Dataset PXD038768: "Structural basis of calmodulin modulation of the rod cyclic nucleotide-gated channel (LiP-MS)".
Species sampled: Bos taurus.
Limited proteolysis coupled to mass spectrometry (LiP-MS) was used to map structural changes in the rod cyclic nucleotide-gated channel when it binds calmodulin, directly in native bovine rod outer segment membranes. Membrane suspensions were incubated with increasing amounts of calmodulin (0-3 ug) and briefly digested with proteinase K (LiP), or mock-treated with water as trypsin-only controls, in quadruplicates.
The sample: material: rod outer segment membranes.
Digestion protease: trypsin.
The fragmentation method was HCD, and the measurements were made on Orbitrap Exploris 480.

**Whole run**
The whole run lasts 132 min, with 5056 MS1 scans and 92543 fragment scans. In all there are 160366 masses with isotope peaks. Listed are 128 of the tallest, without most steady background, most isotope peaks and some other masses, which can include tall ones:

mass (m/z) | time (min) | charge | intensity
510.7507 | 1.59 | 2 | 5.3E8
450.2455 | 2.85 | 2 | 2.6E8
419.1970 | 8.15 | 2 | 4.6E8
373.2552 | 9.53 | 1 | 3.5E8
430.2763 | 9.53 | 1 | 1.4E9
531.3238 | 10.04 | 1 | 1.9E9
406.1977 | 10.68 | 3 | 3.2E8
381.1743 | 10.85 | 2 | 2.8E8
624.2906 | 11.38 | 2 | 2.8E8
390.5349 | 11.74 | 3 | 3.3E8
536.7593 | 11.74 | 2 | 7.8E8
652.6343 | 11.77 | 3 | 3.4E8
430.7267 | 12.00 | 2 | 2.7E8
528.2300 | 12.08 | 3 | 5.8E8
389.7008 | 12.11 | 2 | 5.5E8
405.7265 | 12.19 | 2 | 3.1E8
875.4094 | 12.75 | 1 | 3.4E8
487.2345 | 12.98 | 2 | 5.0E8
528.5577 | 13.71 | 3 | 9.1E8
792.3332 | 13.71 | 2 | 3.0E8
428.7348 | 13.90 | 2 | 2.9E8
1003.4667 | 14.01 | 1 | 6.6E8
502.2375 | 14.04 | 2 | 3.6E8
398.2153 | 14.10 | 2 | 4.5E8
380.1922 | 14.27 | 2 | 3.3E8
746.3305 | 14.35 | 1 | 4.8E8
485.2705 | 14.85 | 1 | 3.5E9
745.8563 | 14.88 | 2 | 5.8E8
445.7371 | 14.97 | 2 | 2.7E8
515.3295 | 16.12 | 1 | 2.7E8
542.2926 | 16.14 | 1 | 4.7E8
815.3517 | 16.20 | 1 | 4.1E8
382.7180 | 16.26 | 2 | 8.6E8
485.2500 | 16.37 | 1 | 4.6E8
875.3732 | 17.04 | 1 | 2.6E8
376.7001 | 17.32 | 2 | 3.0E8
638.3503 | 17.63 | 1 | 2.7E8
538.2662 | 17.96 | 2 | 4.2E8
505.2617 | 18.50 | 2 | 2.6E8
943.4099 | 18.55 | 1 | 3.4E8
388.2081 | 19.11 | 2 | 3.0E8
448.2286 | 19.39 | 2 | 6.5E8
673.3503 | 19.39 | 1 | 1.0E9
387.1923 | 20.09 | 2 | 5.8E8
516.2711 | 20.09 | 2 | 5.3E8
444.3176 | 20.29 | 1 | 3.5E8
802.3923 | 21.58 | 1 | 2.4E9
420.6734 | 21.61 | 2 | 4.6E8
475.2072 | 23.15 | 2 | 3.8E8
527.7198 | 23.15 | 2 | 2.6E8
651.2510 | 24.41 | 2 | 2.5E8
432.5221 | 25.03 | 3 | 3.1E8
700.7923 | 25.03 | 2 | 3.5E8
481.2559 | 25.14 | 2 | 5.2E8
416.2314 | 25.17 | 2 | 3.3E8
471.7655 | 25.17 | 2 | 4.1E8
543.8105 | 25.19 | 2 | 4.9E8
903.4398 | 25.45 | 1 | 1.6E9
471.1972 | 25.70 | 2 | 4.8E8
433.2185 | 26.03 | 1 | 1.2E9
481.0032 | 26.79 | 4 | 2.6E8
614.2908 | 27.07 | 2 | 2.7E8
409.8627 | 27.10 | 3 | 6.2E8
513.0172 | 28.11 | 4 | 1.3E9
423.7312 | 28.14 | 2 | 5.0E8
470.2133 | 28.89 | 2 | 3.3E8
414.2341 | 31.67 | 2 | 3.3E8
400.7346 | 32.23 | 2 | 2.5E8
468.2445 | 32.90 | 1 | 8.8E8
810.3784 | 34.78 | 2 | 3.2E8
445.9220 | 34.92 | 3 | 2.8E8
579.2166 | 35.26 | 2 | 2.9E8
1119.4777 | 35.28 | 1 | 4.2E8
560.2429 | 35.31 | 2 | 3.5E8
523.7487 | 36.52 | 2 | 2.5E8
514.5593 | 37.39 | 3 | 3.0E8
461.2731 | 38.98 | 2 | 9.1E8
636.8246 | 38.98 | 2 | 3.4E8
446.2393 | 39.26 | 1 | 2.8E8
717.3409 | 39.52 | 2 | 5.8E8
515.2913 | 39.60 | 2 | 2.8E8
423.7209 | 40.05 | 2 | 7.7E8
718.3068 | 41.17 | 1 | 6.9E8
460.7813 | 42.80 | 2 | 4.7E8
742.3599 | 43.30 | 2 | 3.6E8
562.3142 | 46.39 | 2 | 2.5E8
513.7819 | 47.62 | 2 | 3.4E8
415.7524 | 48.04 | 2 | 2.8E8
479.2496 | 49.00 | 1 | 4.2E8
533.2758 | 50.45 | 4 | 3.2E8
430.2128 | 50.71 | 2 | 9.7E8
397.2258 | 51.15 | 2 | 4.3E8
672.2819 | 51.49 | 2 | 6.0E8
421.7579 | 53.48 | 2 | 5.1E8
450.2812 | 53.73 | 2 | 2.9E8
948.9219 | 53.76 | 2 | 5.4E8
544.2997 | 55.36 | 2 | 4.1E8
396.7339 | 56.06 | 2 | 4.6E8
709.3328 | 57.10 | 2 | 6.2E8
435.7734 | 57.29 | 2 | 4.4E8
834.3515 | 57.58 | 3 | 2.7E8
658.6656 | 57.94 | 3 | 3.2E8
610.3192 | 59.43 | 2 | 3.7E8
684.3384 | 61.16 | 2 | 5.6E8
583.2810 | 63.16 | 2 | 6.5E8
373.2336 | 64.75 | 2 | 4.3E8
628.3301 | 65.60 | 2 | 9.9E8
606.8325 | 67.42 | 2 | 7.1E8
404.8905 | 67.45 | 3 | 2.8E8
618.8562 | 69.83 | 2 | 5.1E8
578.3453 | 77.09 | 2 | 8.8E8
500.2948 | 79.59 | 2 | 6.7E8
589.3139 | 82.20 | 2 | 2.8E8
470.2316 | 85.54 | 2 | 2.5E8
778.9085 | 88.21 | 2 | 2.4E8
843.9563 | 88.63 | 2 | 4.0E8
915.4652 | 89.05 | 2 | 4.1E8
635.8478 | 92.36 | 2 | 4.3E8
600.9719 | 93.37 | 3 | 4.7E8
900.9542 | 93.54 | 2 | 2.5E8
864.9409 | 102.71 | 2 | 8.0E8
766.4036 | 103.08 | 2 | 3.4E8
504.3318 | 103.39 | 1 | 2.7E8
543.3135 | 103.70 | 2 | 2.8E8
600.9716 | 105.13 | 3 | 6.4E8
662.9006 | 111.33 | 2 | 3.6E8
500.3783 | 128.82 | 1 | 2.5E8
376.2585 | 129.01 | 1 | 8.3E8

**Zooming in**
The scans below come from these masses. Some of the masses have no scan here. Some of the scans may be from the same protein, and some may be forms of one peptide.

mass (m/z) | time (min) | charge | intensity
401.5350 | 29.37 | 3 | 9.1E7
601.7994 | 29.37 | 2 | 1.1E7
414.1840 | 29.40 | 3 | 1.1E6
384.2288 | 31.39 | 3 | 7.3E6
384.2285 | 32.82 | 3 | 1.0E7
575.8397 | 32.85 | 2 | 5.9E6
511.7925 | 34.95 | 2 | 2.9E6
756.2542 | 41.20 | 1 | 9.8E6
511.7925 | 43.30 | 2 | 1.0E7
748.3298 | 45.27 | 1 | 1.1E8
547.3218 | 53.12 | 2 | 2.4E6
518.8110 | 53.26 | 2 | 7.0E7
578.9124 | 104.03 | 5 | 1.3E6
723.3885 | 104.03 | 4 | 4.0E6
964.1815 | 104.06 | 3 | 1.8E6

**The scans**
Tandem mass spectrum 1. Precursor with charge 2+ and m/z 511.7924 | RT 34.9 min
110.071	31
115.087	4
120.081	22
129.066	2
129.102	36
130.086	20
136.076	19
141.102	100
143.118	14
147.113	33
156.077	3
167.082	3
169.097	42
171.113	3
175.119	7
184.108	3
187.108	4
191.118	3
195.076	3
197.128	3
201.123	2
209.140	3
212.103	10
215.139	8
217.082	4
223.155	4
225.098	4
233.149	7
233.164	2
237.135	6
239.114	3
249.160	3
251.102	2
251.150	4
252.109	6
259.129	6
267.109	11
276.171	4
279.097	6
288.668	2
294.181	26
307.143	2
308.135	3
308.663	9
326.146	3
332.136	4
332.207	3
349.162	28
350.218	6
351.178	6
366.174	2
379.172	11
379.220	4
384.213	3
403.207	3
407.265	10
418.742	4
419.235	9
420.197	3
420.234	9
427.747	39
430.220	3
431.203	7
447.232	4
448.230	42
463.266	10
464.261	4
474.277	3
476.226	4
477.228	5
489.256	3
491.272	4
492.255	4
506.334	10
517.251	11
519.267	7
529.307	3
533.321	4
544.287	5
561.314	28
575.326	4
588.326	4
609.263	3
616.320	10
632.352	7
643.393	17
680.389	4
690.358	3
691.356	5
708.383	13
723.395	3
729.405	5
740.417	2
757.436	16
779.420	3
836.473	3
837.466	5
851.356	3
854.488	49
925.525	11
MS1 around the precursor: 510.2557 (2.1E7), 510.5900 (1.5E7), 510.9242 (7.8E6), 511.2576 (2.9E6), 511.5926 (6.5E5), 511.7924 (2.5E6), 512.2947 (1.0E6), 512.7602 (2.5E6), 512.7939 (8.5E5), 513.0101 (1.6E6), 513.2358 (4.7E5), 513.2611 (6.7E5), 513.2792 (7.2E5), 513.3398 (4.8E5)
ID: PAPNHVIFK [0.99]
Fragment annotation:
110.071: H immonium
120.081: F immonium
129.102: y1-H2O
130.086: y1-NH3
141.102: a2
147.113: y1
169.097: b2
184.108: int PN-CO
209.140: int HV-CO
212.103: int PN
237.135: int HV
252.109: int NH
259.129: b5^2+
276.171: y2-H2O
294.181: y2
308.663: b6^2+
349.162: int PNH
350.218: int HVI
351.178: int NHV
379.220: y6^2+
407.265: y3
419.235: y7-NH3^2+
420.197: int APNH
427.747: y7^2+
448.230: int PNHV
463.266: y8^2+
464.261: int NHVI
489.256: a5
506.334: y4
517.251: b5
561.314: int PNHVI
588.326: a6
616.320: b6
643.393: y5
708.383: int PNHVIF
729.405: b7
757.436: y6
837.466: y7-NH3
854.488: y7
925.525: y8

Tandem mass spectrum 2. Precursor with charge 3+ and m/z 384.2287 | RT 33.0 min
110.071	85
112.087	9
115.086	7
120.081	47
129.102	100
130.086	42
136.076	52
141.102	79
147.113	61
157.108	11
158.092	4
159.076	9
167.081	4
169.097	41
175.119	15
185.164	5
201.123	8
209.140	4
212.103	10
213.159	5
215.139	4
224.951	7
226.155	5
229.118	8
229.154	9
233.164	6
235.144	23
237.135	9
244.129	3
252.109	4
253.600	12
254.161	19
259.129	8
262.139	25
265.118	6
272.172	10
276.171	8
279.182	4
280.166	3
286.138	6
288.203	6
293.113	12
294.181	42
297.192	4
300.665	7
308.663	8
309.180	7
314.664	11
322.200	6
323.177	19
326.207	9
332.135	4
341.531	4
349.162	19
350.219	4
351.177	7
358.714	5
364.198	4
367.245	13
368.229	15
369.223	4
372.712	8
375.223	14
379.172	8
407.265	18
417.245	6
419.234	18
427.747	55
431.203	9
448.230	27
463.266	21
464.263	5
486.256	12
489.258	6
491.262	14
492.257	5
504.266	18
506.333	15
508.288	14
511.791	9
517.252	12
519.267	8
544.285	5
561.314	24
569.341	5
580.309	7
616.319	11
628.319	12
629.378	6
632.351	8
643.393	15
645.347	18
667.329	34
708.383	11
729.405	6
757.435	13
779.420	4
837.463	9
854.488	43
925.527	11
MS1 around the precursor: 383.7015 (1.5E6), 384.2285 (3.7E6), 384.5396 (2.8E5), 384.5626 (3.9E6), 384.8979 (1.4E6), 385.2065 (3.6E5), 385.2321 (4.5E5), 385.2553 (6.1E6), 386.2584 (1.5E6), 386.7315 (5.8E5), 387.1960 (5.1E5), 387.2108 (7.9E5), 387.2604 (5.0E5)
Compared with scan 1, the neutral mass is about 128.09 Da heavier. Shared peaks include that scan's y3, y4, y5, y6, y7, y7^2+, y8 and y8^2+. Moved by the same mass, divided by the ion's charge: scan 1's b2 to 297.192 (b3 here), b5 to 645.347 (b6 here), b5^2+ to 323.177 (b6^2+ here), b6^2+ to 372.712 (b7^2+ here).
ID: KPAPNHVIFK [0.99]
Fragment annotation:
110.071: H immonium
120.081: F immonium
129.102: y1-H2O
130.086: y1-NH3
141.102: int PA-CO
147.113: y1
169.097: int PA
185.164: int VI-CO
209.140: int HV-CO
212.103: int PN
213.159: int VI
226.155: b2
237.135: int HV
252.109: int NH
276.171: y2-H2O
279.182: b3-H2O
280.166: b3-NH3
294.181: y2
297.192: b3
309.180: y8^3+
314.664: b6-NH3^2+
322.200: y5^2+
323.177: b6^2+
341.531: y9^3+
349.162: int PNH
350.219: int HVI
351.177: int NHV
364.198: b7-NH3^2+
372.712: b7^2+
407.265: y3
419.234: y7-NH3^2+
427.747: y7^2+
448.230: int PNHV
463.266: y8^2+
464.263: int NHVI
491.262: b5-NH3
506.333: y4
508.288: b5
511.791: y9^2+
517.252: int PAPNH
561.314: int PNHVI
616.319: int PAPNHV
628.319: b6-NH3
643.393: y5
645.347: b6
708.383: int PNHVIF
757.435: y6
837.463: y7-NH3
854.488: y7
925.527: y8

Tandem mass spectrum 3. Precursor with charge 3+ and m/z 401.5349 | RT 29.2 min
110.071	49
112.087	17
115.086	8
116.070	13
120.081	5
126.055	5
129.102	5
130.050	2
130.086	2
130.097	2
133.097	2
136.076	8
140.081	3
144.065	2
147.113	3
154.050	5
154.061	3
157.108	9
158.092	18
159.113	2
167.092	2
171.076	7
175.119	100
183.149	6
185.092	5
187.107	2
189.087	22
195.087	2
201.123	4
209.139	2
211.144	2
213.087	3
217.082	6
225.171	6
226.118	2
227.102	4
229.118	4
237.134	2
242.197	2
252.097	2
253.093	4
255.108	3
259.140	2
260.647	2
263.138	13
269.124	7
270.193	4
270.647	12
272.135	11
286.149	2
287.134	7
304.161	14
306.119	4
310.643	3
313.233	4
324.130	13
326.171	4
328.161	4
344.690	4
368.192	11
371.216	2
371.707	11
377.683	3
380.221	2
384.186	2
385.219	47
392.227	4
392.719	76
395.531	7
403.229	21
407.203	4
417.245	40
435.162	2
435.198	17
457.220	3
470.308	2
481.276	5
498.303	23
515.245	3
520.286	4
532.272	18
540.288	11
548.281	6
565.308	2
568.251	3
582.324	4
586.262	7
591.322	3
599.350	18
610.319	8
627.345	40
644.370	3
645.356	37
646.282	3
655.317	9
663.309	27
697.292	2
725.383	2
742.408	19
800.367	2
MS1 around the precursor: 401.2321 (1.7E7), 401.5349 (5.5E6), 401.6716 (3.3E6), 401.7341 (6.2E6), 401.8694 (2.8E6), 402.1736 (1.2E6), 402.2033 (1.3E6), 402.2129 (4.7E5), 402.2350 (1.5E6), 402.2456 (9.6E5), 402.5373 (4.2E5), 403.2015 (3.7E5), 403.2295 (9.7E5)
ID: RDYIDHVER [0.99]
Fragment annotation:
110.071: H immonium
112.087: R-NH3 immonium
136.076: Y immonium
157.108: y1-H2O
158.092: y1-NH3
175.119: y1
255.108: b2-NH3
270.647: y4^2+
272.135: b2
286.149: y2-H2O
287.134: y2-NH3
304.161: y2
328.161: y5^2+
385.219: y3-H2O
395.531: parent-H2O^3+
403.229: y3
407.203: a3
435.198: b3
520.286: a4
540.288: y4
548.281: b4
646.282: b5-NH3
655.317: y5
663.309: b5
800.367: b6

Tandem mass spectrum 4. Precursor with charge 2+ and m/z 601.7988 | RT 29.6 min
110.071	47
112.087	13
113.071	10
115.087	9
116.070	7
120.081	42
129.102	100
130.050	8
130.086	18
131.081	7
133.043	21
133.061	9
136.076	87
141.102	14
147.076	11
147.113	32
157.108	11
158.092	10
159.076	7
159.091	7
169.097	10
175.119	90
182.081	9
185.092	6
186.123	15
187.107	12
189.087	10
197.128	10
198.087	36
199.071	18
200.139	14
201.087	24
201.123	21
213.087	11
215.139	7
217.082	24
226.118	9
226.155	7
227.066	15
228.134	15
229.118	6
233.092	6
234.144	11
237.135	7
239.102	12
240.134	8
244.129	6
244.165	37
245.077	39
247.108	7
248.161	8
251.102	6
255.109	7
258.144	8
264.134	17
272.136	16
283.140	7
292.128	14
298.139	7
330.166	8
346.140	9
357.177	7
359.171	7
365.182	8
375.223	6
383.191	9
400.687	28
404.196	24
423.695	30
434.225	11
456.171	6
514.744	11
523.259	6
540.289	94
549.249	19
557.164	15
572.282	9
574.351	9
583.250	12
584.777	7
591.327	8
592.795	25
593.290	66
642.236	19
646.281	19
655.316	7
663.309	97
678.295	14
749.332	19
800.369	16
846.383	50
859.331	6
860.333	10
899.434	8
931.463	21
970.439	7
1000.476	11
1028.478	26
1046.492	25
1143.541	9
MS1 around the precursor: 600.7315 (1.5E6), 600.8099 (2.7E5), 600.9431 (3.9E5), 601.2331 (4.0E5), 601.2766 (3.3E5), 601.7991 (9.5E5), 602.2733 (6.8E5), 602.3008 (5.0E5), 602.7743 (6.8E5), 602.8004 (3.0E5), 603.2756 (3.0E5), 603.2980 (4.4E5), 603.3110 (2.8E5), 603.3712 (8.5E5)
The same neutral mass as scan 3, in a different charge state and at about the same time. Recurring here: scan 3's b2, b5, b6, y1, y4 and y5.
ID: RDYIDHVER [0.99]
Fragment annotation:
110.071: H immonium
112.087: R-NH3 immonium
136.076: Y immonium
157.108: y1-H2O
158.092: y1-NH3
175.119: y1
255.109: b2-NH3
272.136: b2
400.687: b6^2+
514.744: b8^2+
523.259: y4-NH3
540.289: y4
592.795: parent-H2O^2+
593.290: parent-NH3^2+
646.281: b5-NH3
655.316: y5
663.309: b5
800.369: b6
899.434: b7
931.463: y7
1028.478: b8
1046.492: y8

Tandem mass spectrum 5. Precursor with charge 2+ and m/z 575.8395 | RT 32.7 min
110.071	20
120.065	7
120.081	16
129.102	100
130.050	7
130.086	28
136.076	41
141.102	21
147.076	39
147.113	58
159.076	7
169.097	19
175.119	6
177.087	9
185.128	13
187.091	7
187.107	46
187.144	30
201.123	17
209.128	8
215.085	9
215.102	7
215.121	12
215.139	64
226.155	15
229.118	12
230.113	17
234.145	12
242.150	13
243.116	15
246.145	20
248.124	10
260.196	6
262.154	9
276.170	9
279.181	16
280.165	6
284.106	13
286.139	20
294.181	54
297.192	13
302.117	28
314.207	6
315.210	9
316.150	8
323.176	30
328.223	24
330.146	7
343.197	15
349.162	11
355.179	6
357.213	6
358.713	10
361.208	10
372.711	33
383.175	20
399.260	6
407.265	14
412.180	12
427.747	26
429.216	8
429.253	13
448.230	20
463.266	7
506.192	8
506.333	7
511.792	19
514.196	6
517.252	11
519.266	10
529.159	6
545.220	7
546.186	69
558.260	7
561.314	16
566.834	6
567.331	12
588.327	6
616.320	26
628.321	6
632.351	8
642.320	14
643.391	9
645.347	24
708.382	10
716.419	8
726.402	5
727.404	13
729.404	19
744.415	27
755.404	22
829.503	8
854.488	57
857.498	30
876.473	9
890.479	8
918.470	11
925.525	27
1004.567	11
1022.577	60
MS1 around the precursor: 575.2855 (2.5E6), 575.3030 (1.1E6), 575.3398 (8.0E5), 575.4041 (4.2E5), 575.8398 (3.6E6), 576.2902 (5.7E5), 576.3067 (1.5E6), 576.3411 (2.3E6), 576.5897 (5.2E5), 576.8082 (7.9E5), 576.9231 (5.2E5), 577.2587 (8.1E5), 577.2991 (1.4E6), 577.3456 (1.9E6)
Same neutral mass as scan 2, in a different charge state and at about the same time. The peaks in common include scan 2's y3, y4, y5, y7, y7^2+, y8, y8^2+ and y9^2+.
ID: KPAPNHVIFK [0.99]
Fragment annotation:
110.071: H immonium
120.081: F immonium
129.102: y1-H2O
130.086: y1-NH3
147.113: y1
209.128: b2-NH3
226.155: b2
276.170: y2-H2O
279.181: b3-H2O
280.165: b3-NH3
294.181: y2
297.192: b3
323.176: b6^2+
349.162: int PNH
372.711: b7^2+
407.265: y3
427.747: y7^2+
429.253: b8^2+
448.230: int PNHV
463.266: y8^2+
506.333: y4
511.792: y9^2+
517.252: int PAPNH
561.314: int PNHVI
566.834: parent-H2O^2+
567.331: parent-NH3^2+
616.320: int PAPNHV
628.321: b6-NH3
643.391: y5
645.347: b6
708.382: int PNHVIF
716.419: a7
726.402: b7-H2O
744.415: b7
829.503: a8
854.488: y7
857.498: b8
925.525: y8
1004.567: b9
1022.577: y9

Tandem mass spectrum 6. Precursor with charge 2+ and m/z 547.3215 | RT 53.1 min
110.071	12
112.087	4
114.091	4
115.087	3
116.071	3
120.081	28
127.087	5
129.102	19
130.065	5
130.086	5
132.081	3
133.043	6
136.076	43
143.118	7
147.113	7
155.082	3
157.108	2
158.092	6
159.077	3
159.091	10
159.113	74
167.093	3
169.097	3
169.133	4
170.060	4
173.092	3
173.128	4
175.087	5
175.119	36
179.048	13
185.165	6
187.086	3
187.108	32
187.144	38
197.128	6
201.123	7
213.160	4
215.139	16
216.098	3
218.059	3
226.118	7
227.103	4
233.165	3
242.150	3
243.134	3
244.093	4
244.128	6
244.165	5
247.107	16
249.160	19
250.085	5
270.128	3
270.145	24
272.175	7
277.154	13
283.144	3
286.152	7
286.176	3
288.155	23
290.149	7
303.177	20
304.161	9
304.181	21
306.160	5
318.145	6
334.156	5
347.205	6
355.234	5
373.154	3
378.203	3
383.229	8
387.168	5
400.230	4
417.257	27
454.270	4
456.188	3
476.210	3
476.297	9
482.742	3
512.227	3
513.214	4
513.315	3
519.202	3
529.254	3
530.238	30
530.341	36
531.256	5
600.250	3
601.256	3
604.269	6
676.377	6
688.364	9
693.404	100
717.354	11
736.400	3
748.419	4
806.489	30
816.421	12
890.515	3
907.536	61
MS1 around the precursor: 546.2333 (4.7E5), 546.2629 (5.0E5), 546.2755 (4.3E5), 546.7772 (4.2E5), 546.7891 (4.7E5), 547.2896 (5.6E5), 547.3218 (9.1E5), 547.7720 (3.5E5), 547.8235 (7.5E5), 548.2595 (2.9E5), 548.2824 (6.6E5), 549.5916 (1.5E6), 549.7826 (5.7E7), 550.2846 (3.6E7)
ID: SVTIYLGK[Carbamidomethyl]R [0.75]
Fragment annotation:
112.087: R-NH3 immonium
136.076: Y immonium
157.108: y1-H2O
158.092: y1-NH3
159.113: a2
169.097: b2-H2O
173.128: int VT-CO
175.119: y1
187.108: b2
187.144: int TI-CO
197.128: int TI-H2O
201.123: int VT
215.139: int TI
249.160: int IY-CO
270.145: b3-H2O
277.154: int IY
288.155: b3
347.205: y5^2+
378.203: int TIY
383.229: b4-H2O
400.230: y3-NH3
417.257: y3
454.270: y7^2+
513.315: y4-NH3
530.341: y4
676.377: y5-NH3
693.404: y5
806.489: y6
890.515: y7-NH3
907.536: y7

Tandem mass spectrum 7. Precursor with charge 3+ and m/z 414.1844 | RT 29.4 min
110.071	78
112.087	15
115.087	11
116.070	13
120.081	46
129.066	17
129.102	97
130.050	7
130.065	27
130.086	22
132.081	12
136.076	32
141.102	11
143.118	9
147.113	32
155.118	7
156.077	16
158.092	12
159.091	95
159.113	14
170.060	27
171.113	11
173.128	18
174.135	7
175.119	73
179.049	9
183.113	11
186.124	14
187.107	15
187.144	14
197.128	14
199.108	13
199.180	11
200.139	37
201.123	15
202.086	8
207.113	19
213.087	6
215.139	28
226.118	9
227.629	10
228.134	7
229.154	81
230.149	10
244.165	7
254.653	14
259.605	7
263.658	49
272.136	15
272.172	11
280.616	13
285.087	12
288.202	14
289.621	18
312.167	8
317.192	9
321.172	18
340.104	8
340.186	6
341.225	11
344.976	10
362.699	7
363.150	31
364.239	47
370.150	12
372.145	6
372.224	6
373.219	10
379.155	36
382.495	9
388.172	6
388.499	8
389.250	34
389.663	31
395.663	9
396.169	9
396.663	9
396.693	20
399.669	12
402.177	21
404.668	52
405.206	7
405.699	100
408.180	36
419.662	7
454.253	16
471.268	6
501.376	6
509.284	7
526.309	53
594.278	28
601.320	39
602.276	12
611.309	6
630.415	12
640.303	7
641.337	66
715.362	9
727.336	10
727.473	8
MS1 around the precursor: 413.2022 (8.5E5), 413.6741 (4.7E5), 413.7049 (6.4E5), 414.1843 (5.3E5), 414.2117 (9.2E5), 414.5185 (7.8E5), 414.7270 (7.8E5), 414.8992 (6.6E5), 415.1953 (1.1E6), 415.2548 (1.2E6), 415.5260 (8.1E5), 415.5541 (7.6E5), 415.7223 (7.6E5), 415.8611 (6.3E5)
ID: unknown

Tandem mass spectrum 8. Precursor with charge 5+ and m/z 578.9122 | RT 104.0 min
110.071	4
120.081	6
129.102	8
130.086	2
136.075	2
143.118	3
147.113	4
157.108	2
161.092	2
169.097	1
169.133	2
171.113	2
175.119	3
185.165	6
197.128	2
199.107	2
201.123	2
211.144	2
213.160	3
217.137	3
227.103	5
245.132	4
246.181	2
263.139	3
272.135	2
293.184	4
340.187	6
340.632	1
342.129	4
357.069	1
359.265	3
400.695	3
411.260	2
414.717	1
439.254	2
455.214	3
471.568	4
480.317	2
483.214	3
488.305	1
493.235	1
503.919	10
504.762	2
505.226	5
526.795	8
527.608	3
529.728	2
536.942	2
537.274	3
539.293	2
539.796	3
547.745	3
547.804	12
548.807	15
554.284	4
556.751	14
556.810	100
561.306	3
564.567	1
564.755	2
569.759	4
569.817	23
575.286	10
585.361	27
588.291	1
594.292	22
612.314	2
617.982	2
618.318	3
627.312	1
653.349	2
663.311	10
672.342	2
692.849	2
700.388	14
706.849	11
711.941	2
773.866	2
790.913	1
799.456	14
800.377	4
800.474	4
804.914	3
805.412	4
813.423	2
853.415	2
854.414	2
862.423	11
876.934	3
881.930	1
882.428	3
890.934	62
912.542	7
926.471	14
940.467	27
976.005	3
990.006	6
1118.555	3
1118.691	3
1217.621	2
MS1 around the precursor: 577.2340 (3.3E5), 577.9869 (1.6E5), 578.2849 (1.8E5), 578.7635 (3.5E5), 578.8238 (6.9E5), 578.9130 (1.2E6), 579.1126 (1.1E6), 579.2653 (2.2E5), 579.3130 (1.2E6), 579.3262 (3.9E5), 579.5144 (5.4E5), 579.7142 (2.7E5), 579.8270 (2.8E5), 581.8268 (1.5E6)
ID: RDYIDHVERVEPVDGVVLVDPELVK [0.99]
Fragment annotation:
110.071: H immonium
129.102: y1-H2O
130.086: y1-NH3
136.075: Y immonium
147.113: y1
169.133: int PV-CO
185.165: int VL-CO
197.128: int PV
199.107: int EP-CO
213.160: int VL
227.103: int EP
246.181: y2
272.135: b2
293.184: y5^2+
340.187: int PEL
342.129: int DPE
359.265: y3
439.254: int PELV
455.214: int DPEL
471.568: b11^3+
488.305: y4
503.919: b12^3+
536.942: b13^3+
537.274: b13^3+ isotope
575.286: b14^3+
585.361: y5
594.292: b15^3+
627.312: b16^3+
663.311: b5
700.388: y6
706.849: b11^2+
799.456: y7
804.914: b13^2+
805.412: b13^2+ isotope
853.415: b14-H2O^2+
862.423: b14^2+
881.930: b15-H2O^2+
890.934: b15^2+
912.542: y8
940.467: b16^2+
990.006: b17^2+

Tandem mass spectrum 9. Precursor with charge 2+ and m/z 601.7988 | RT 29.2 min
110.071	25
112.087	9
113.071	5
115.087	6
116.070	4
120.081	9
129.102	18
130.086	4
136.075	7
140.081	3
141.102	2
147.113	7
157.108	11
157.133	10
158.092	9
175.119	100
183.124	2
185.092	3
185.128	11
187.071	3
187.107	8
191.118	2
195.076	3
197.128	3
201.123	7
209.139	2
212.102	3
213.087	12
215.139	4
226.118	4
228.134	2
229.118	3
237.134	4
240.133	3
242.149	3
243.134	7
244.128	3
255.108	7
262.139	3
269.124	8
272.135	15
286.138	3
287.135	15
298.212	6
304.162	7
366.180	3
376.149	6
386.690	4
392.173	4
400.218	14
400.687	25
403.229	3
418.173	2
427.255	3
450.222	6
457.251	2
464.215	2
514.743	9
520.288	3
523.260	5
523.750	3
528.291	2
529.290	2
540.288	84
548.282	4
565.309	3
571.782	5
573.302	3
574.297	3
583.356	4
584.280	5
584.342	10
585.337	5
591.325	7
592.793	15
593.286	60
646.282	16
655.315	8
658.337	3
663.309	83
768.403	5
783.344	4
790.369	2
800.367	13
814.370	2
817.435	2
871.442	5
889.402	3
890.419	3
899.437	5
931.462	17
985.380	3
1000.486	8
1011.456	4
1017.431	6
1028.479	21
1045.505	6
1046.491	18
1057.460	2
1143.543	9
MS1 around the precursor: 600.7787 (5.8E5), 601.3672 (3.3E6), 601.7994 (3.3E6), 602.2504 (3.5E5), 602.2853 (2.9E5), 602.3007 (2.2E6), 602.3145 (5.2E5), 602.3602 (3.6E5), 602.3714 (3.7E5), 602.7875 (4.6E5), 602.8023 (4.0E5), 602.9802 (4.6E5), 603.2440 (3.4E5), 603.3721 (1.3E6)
The same precursor as scan 4 and at about the same time. Shared peaks include that scan's b7, b8, b8^2+, y1, y4, y5, y7 and y8.
ID: RDYIDHVER [0.99]
Fragment annotation:
110.071: H immonium
112.087: R-NH3 immonium
136.075: Y immonium
157.108: y1-H2O
158.092: y1-NH3
175.119: y1
201.123: int ID-CO
209.139: int HV-CO
229.118: int ID
237.134: int HV
255.108: b2-NH3
272.135: b2
287.135: y2-NH3
304.162: y2
366.180: int IDH
392.173: b6-NH3^2+
400.687: b6^2+
403.229: y3
418.173: b3-NH3
450.222: b7^2+
514.743: b8^2+
520.288: a4
523.260: y4-NH3
523.750: y8^2+
540.288: y4
548.282: b4
592.793: parent-H2O^2+
593.286: parent-NH3^2+
646.282: b5-NH3
655.315: y5
663.309: b5
768.403: y6
783.344: b6-NH3
800.367: b6
871.442: a7
899.437: b7
931.462: y7
1000.486: a8
1011.456: b8-NH3
1028.479: b8
1046.491: y8

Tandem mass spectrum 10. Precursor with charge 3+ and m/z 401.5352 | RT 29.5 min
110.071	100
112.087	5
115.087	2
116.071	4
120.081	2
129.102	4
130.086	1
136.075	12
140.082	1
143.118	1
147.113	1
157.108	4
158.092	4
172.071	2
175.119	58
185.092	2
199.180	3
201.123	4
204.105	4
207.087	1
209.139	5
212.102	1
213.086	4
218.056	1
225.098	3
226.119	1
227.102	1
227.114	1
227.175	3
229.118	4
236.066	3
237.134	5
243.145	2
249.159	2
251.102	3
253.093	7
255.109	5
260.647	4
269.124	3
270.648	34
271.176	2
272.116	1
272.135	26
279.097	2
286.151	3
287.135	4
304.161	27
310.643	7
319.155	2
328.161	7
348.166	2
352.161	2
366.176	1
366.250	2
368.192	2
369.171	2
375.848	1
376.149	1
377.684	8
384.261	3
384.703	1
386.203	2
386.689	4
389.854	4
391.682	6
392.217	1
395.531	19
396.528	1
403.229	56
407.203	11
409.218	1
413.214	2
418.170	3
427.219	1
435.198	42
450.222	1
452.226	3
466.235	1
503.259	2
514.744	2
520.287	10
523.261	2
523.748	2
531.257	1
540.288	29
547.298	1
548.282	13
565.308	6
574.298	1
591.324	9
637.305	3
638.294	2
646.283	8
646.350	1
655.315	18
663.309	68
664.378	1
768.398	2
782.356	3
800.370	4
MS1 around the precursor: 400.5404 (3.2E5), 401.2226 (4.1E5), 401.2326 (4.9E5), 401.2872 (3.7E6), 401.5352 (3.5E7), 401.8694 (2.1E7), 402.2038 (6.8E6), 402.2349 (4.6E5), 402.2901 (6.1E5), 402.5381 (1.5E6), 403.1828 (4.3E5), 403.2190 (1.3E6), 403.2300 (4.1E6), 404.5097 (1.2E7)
The same neutral mass as scan 4, in a different charge state and at about the same time. The peaks in common include scan 4's b2, b5, b6, b8^2+, y1, y4 and y5.
ID: RDYIDHVER [0.99]
Fragment annotation:
110.071: H immonium
112.087: R-NH3 immonium
136.075: Y immonium
157.108: y1-H2O
158.092: y1-NH3
175.119: y1
201.123: int ID-CO
209.139: int HV-CO
225.098: int DH-CO
229.118: int ID
237.134: int HV
251.102: int DY-CO
253.093: int DH
255.109: b2-NH3
270.648: y4^2+
272.135: b2
279.097: int DY
286.151: y2-H2O
287.135: y2-NH3
304.161: y2
319.155: y5-H2O^2+
328.161: y5^2+
352.161: int DHV
366.176: int IDH
384.703: y6^2+
386.203: y3-NH3
391.682: b6-H2O^2+
395.531: parent-H2O^3+
403.229: y3
407.203: a3
418.170: b3-NH3
435.198: b3
450.222: b7^2+
466.235: y7^2+
514.744: b8^2+
520.287: a4
523.261: y4-NH3
523.748: y8^2+
531.257: b4-NH3
540.288: y4
548.282: b4
637.305: y5-H2O
638.294: y5-NH3
646.283: b5-NH3
655.315: y5
663.309: b5
768.398: y6
782.356: b6-H2O
800.370: b6

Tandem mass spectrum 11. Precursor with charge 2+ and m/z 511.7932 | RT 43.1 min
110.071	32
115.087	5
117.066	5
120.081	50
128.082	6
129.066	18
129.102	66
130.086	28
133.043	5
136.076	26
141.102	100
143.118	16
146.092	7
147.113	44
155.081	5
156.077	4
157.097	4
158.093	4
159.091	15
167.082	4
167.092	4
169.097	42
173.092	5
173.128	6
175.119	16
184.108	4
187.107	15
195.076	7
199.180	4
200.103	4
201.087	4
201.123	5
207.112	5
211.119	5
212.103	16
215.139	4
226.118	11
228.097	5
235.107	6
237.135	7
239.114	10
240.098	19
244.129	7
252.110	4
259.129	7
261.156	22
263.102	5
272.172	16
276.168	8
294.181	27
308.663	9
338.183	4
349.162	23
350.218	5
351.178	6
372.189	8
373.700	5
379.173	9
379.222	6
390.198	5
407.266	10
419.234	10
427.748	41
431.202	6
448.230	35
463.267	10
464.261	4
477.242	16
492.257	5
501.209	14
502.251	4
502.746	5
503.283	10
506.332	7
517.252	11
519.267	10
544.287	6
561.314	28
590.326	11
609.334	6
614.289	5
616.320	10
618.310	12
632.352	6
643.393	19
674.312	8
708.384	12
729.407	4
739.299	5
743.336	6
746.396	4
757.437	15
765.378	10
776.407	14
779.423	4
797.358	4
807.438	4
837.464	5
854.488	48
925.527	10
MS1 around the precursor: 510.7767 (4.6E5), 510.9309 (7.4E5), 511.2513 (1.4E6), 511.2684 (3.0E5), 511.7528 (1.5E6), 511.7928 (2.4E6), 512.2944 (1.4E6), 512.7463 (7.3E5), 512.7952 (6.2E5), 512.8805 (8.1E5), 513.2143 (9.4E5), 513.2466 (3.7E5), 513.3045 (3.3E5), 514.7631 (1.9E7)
Same precursor as scan 1, but 8 min later. The peaks in common include that scan's y4, y5, y6, y6^2+, y7, y7^2+, y8 and y8^2+.
ID: PAPNHVIFK [0.99]
Fragment annotation:
110.071: H immonium
120.081: F immonium
129.102: y1-H2O
130.086: y1-NH3
141.102: a2
147.113: y1
169.097: b2
184.108: int PN-CO
212.103: int PN
237.135: int HV
252.110: int NH
259.129: b5^2+
276.168: y2-H2O
294.181: y2
308.663: b6^2+
349.162: int PNH
350.218: int HVI
351.178: int NHV
379.222: y6^2+
407.266: y3
419.234: y7-NH3^2+
427.748: y7^2+
448.230: int PNHV
463.267: y8^2+
464.261: int NHVI
503.283: parent-NH3^2+
506.332: y4
517.252: b5
561.314: int PNHVI
616.320: b6
643.393: y5
708.384: int PNHVIF
729.407: b7
757.437: y6
837.464: y7-NH3
854.488: y7
925.527: y8

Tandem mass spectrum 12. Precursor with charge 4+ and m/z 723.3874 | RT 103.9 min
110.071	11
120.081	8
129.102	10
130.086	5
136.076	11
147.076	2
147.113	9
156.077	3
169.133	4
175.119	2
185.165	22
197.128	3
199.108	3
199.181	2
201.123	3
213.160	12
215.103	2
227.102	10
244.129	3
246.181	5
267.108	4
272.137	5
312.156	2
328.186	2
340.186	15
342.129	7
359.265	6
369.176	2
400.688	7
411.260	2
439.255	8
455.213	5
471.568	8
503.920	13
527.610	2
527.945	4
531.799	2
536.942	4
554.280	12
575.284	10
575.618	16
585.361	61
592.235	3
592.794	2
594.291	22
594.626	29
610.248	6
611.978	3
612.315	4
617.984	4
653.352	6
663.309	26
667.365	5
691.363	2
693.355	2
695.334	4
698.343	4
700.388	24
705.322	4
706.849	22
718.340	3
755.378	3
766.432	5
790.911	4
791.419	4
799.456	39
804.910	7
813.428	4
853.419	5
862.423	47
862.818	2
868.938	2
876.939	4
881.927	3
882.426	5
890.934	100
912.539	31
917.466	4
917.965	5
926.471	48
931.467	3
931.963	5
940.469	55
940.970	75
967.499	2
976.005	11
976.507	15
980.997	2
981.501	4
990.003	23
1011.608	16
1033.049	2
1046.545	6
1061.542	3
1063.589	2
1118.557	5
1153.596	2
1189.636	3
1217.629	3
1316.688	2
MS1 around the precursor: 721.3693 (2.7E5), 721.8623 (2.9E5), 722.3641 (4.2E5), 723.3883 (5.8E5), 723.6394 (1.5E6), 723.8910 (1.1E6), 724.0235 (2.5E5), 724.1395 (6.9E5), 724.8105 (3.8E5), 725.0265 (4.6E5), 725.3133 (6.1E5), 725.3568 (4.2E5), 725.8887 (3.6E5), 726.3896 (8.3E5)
Same neutral mass as scan 8, in a different charge state and at about the same time. Shared peaks include that scan's b17^2+, y1, y2, y3, y5, y6, y7 and y8.
ID: RDYIDHVERVEPVDGVVLVDPELVK [0.99]
Fragment annotation:
110.071: H immonium
129.102: y1-H2O
130.086: y1-NH3
136.076: Y immonium
147.113: y1
169.133: int PV-CO
185.165: int VL-CO
197.128: int PV
199.108: int EP-CO
213.160: int VL
215.103: int VD
227.102: int EP
246.181: y2
272.137: b2
312.156: int PVD
328.186: int LVD
340.186: int PEL
342.129: int DPE
359.265: y3
369.176: int PVDG
400.688: b6^2+
439.255: int PELV
455.213: int DPEL
471.568: b11^3+
503.920: b12^3+
536.942: b13^3+
575.284: b14^3+
575.618: b14^3+ isotope
585.361: y5
592.794: b9^2+
594.291: b15^3+
594.626: b15^3+ isotope
663.309: b5
698.343: b11-NH3^2+
700.388: y6
706.849: b11^2+
755.378: b12^2+
799.456: y7
804.910: b13^2+
853.419: b14-H2O^2+
862.423: b14^2+
881.927: b15-H2O^2+
882.426: b15-H2O^2+ isotope
890.934: b15^2+
912.539: y8
931.467: b16-H2O^2+
931.963: b16-NH3^2+
940.469: b16^2+
940.970: b16^2+ isotope
980.997: b17-H2O^2+
990.003: b17^2+
1011.608: y9
1046.545: b18^2+
1153.596: b20^2+

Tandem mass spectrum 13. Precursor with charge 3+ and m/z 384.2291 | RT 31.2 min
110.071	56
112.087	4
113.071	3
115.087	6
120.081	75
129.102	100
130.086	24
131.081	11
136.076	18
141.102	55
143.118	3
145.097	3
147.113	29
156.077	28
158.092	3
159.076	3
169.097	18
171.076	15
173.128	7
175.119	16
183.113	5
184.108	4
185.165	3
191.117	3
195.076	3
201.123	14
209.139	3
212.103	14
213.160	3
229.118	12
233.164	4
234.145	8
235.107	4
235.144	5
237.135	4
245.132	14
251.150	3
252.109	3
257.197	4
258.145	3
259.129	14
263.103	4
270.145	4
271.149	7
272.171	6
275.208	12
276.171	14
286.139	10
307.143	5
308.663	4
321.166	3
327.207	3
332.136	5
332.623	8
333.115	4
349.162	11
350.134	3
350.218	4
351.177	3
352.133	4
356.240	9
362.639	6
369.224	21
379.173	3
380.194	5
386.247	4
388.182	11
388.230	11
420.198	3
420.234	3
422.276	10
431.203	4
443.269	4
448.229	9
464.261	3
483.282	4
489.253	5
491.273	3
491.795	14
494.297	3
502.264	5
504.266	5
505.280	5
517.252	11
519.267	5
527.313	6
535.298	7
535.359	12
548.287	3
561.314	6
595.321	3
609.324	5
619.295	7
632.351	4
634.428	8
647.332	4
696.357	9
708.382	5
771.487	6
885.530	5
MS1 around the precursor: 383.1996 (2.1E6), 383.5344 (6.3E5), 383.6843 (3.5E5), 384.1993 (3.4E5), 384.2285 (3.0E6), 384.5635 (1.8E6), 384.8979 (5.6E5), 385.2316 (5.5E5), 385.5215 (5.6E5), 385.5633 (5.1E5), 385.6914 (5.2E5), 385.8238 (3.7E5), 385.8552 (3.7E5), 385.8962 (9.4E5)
Relative to scan 11, this peptide measures about 128.09 Da heavier. The peaks in common include scan 11's b2, b5, b5^2+, b6^2+ and y1. Shifted by that mass: scan 11's y2 to 422.276 (y3 here), y3 to 535.359 (y4 here), y4 to 634.428 (y5 here), y5 to 771.487 (y6 here), y6 to 885.530 (y7 here).
ID: PAPNHVIFKK [0.99]
Fragment annotation:
110.071: H immonium
120.081: F immonium
129.102: y1-H2O
130.086: y1-NH3
141.102: a2
147.113: y1
169.097: b2
257.197: y2-H2O
259.129: b5^2+
275.208: y2
308.663: b6^2+
349.162: int PNH
350.218: int HVI
351.177: int NHV
380.194: b4
386.247: y6^2+
420.198: int APNH
422.276: y3
443.269: y7^2+
448.229: int PNHV
464.261: int NHVI
483.282: y8-NH3^2+
489.253: a5
491.795: y8^2+
517.252: b5
527.313: y9^2+
535.359: y4
561.314: int PNHVI
634.428: y5
708.382: int PNHVIF
771.487: y6
885.530: y7

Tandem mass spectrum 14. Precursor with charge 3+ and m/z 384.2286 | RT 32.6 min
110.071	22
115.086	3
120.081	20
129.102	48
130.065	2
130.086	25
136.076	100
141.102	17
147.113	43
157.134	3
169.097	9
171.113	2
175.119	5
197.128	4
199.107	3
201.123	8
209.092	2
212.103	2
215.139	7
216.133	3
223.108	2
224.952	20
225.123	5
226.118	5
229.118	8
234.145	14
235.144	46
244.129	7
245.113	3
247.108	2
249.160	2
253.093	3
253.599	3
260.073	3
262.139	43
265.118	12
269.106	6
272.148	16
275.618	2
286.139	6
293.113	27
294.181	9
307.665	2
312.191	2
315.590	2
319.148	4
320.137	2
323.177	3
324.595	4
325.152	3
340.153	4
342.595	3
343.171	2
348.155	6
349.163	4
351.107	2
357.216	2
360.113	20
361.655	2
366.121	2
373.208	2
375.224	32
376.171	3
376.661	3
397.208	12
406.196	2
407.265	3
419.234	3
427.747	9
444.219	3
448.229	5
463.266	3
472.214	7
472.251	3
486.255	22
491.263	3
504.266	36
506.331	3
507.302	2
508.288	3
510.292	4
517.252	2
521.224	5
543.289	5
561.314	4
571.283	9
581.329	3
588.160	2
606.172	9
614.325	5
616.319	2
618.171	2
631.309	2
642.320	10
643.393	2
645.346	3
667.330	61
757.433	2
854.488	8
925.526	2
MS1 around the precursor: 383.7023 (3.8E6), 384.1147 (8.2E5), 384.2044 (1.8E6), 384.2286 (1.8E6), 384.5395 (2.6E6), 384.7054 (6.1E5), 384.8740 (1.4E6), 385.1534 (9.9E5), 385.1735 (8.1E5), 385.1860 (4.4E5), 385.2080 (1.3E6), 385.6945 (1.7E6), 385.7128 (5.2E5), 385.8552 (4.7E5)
The same precursor as scan 2 and at about the same time. The peaks in common include that scan's y3, y4, y5, y6, y7, y7^2+, y8 and y8^2+.
ID: KPAPNHVIFK [0.99]
Fragment annotation:
110.071: H immonium
120.081: F immonium
129.102: y1-H2O
130.086: y1-NH3
147.113: y1
294.181: y2
323.177: b6^2+
407.265: y3
419.234: y7-NH3^2+
427.747: y7^2+
463.266: y8^2+
491.263: b5-NH3
506.331: y4
508.288: b5
643.393: y5
645.346: b6
757.433: y6
854.488: y7
925.526: y8

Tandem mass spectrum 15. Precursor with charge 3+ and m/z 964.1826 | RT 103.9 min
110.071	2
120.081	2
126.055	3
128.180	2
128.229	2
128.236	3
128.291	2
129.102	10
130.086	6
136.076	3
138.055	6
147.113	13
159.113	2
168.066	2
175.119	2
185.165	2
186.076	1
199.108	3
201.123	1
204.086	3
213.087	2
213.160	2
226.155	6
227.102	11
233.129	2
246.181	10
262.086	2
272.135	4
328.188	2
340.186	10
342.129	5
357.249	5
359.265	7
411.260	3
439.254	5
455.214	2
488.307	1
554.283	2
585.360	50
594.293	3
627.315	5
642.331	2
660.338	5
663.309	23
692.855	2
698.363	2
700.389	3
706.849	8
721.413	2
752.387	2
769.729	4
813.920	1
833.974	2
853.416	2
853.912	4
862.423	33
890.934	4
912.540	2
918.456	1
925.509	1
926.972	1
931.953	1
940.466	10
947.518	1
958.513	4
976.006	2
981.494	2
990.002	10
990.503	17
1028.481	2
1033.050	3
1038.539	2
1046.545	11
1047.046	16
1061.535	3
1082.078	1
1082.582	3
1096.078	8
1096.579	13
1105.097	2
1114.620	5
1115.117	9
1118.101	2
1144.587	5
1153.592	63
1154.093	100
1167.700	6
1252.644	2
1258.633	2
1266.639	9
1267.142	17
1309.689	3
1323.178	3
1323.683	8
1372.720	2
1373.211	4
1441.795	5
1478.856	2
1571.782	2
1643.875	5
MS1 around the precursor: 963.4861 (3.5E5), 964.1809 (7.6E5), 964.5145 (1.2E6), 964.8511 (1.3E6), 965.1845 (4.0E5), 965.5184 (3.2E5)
Same neutral mass as scan 8, in a different charge state and at about the same time. Shared peaks include that scan's b17^2+, y1, y2, y3, y4, y5, y6 and y8.
ID: RDYIDHVERVEPVDGVVLVDPELVK [0.99]
Fragment annotation:
110.071: H immonium
129.102: y1-H2O
130.086: y1-NH3
136.076: Y immonium
147.113: y1
185.165: int VL-CO
199.108: int EP-CO
213.087: int DP
213.160: int VL
227.102: int EP
246.181: y2
272.135: b2
328.188: int LVD
340.186: int PEL
342.129: int DPE
359.265: y3
439.254: int PELV
455.214: int DPEL
488.307: y4
585.360: y5
642.331: b10^2+
663.309: b5
700.389: y6
706.849: b11^2+
853.416: b14-H2O^2+
853.912: b14-NH3^2+
862.423: b14^2+
890.934: b15^2+
912.540: y8
931.953: b16-NH3^2+
940.466: b16^2+
958.513: parent-NH3^3+
981.494: b17-NH3^2+
990.002: b17^2+
990.503: b17^2+ isotope
1028.481: b8
1046.545: b18^2+
1047.046: b18^2+ isotope
1096.078: b19^2+
1096.579: b19^2+ isotope
1114.620: y20^2+
1115.117: y20^2+ isotope
1144.587: b20-H2O^2+
1153.592: b20^2+
1154.093: b20^2+ isotope
1167.700: y11
1266.639: b22^2+
1267.142: b22^2+ isotope
1323.178: b23^2+
1372.720: b24^2+
1373.211: b24^2+ isotope
1478.856: y14

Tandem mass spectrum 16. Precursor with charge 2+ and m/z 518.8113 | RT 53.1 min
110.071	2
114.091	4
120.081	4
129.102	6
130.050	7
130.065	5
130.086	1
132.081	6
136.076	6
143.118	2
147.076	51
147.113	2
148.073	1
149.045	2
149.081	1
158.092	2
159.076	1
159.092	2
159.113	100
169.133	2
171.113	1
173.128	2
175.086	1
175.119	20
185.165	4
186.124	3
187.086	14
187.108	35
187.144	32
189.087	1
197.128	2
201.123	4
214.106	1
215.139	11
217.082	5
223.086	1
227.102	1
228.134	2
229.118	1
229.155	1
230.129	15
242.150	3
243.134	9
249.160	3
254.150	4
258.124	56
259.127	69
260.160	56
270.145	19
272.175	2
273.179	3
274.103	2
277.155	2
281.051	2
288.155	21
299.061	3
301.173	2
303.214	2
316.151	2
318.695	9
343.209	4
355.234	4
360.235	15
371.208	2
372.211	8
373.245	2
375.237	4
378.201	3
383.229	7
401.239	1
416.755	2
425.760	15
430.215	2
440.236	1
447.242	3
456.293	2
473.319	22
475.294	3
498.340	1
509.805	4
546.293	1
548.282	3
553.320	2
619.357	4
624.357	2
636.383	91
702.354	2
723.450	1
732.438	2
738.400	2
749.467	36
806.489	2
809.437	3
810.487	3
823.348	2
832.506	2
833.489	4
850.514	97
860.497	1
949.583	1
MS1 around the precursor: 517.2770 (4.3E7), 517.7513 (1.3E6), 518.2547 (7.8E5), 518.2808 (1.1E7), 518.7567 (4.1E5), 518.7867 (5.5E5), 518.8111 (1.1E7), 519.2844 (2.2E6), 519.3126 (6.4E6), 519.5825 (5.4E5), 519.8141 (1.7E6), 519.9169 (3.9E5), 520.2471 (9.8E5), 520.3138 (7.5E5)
ID: SVTIYLGKR [0.99]
Fragment annotation:
136.076: Y immonium
143.118: int LG-CO
158.092: y1-NH3
159.113: a2
171.113: int LG
173.128: int VT-CO
175.119: y1
186.124: int GK
187.108: b2
187.144: int TI-CO
197.128: int TI-H2O
201.123: int VT
215.139: int TI
249.160: int IY-CO
260.160: a3
270.145: b3-H2O
277.155: int IY
288.155: b3
303.214: y2
318.695: y5^2+
343.209: y3-NH3
360.235: y3
373.245: a4
375.237: y6^2+
378.201: int TIY
383.229: b4-H2O
401.239: b4
416.755: y7-H2O^2+
425.760: y7^2+
456.293: y4-NH3
473.319: y4
475.294: y8^2+
509.805: parent-H2O^2+
546.293: b5-H2O
619.357: y5-NH3
636.383: y5
732.438: y6-NH3
749.467: y6
832.506: y7-H2O
833.489: y7-NH3
850.514: y7
949.583: y8

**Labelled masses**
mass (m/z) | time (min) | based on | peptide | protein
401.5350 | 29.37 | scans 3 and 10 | RDYIDHVER | SAG
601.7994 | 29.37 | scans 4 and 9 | RDYIDHVER | SAG
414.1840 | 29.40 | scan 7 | unknown | -
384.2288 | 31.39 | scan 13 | PAPNHVIFKK | SAG
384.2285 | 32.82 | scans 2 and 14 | KPAPNHVIFK | SAG
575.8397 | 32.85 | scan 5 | KPAPNHVIFK | SAG
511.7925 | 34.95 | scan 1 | PAPNHVIFK | SAG
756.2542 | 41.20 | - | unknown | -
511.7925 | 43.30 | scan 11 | PAPNHVIFK | SAG
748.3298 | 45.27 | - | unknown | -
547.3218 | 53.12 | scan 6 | SVTIYLGK[Carbamidomethyl]R (uncertain) | SAG, if the peptide is right
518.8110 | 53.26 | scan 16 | SVTIYLGKR | SAG
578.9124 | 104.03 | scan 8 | RDYIDHVERVEPVDGVVLVDPELVK | SAG
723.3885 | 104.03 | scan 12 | RDYIDHVERVEPVDGVVLVDPELVK | SAG
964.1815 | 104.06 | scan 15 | RDYIDHVERVEPVDGVVLVDPELVK | SAG

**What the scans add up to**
- Scans 1, 2, 3, 4, 5, 8, 9, 10, 11, 12, 13, 14, 15 and 16: 6 peptides of S-arrestin (SAG, P08168). These scans cover residues 5-15 and 21-53 of its 404 residues. Scan 6 may belong here too.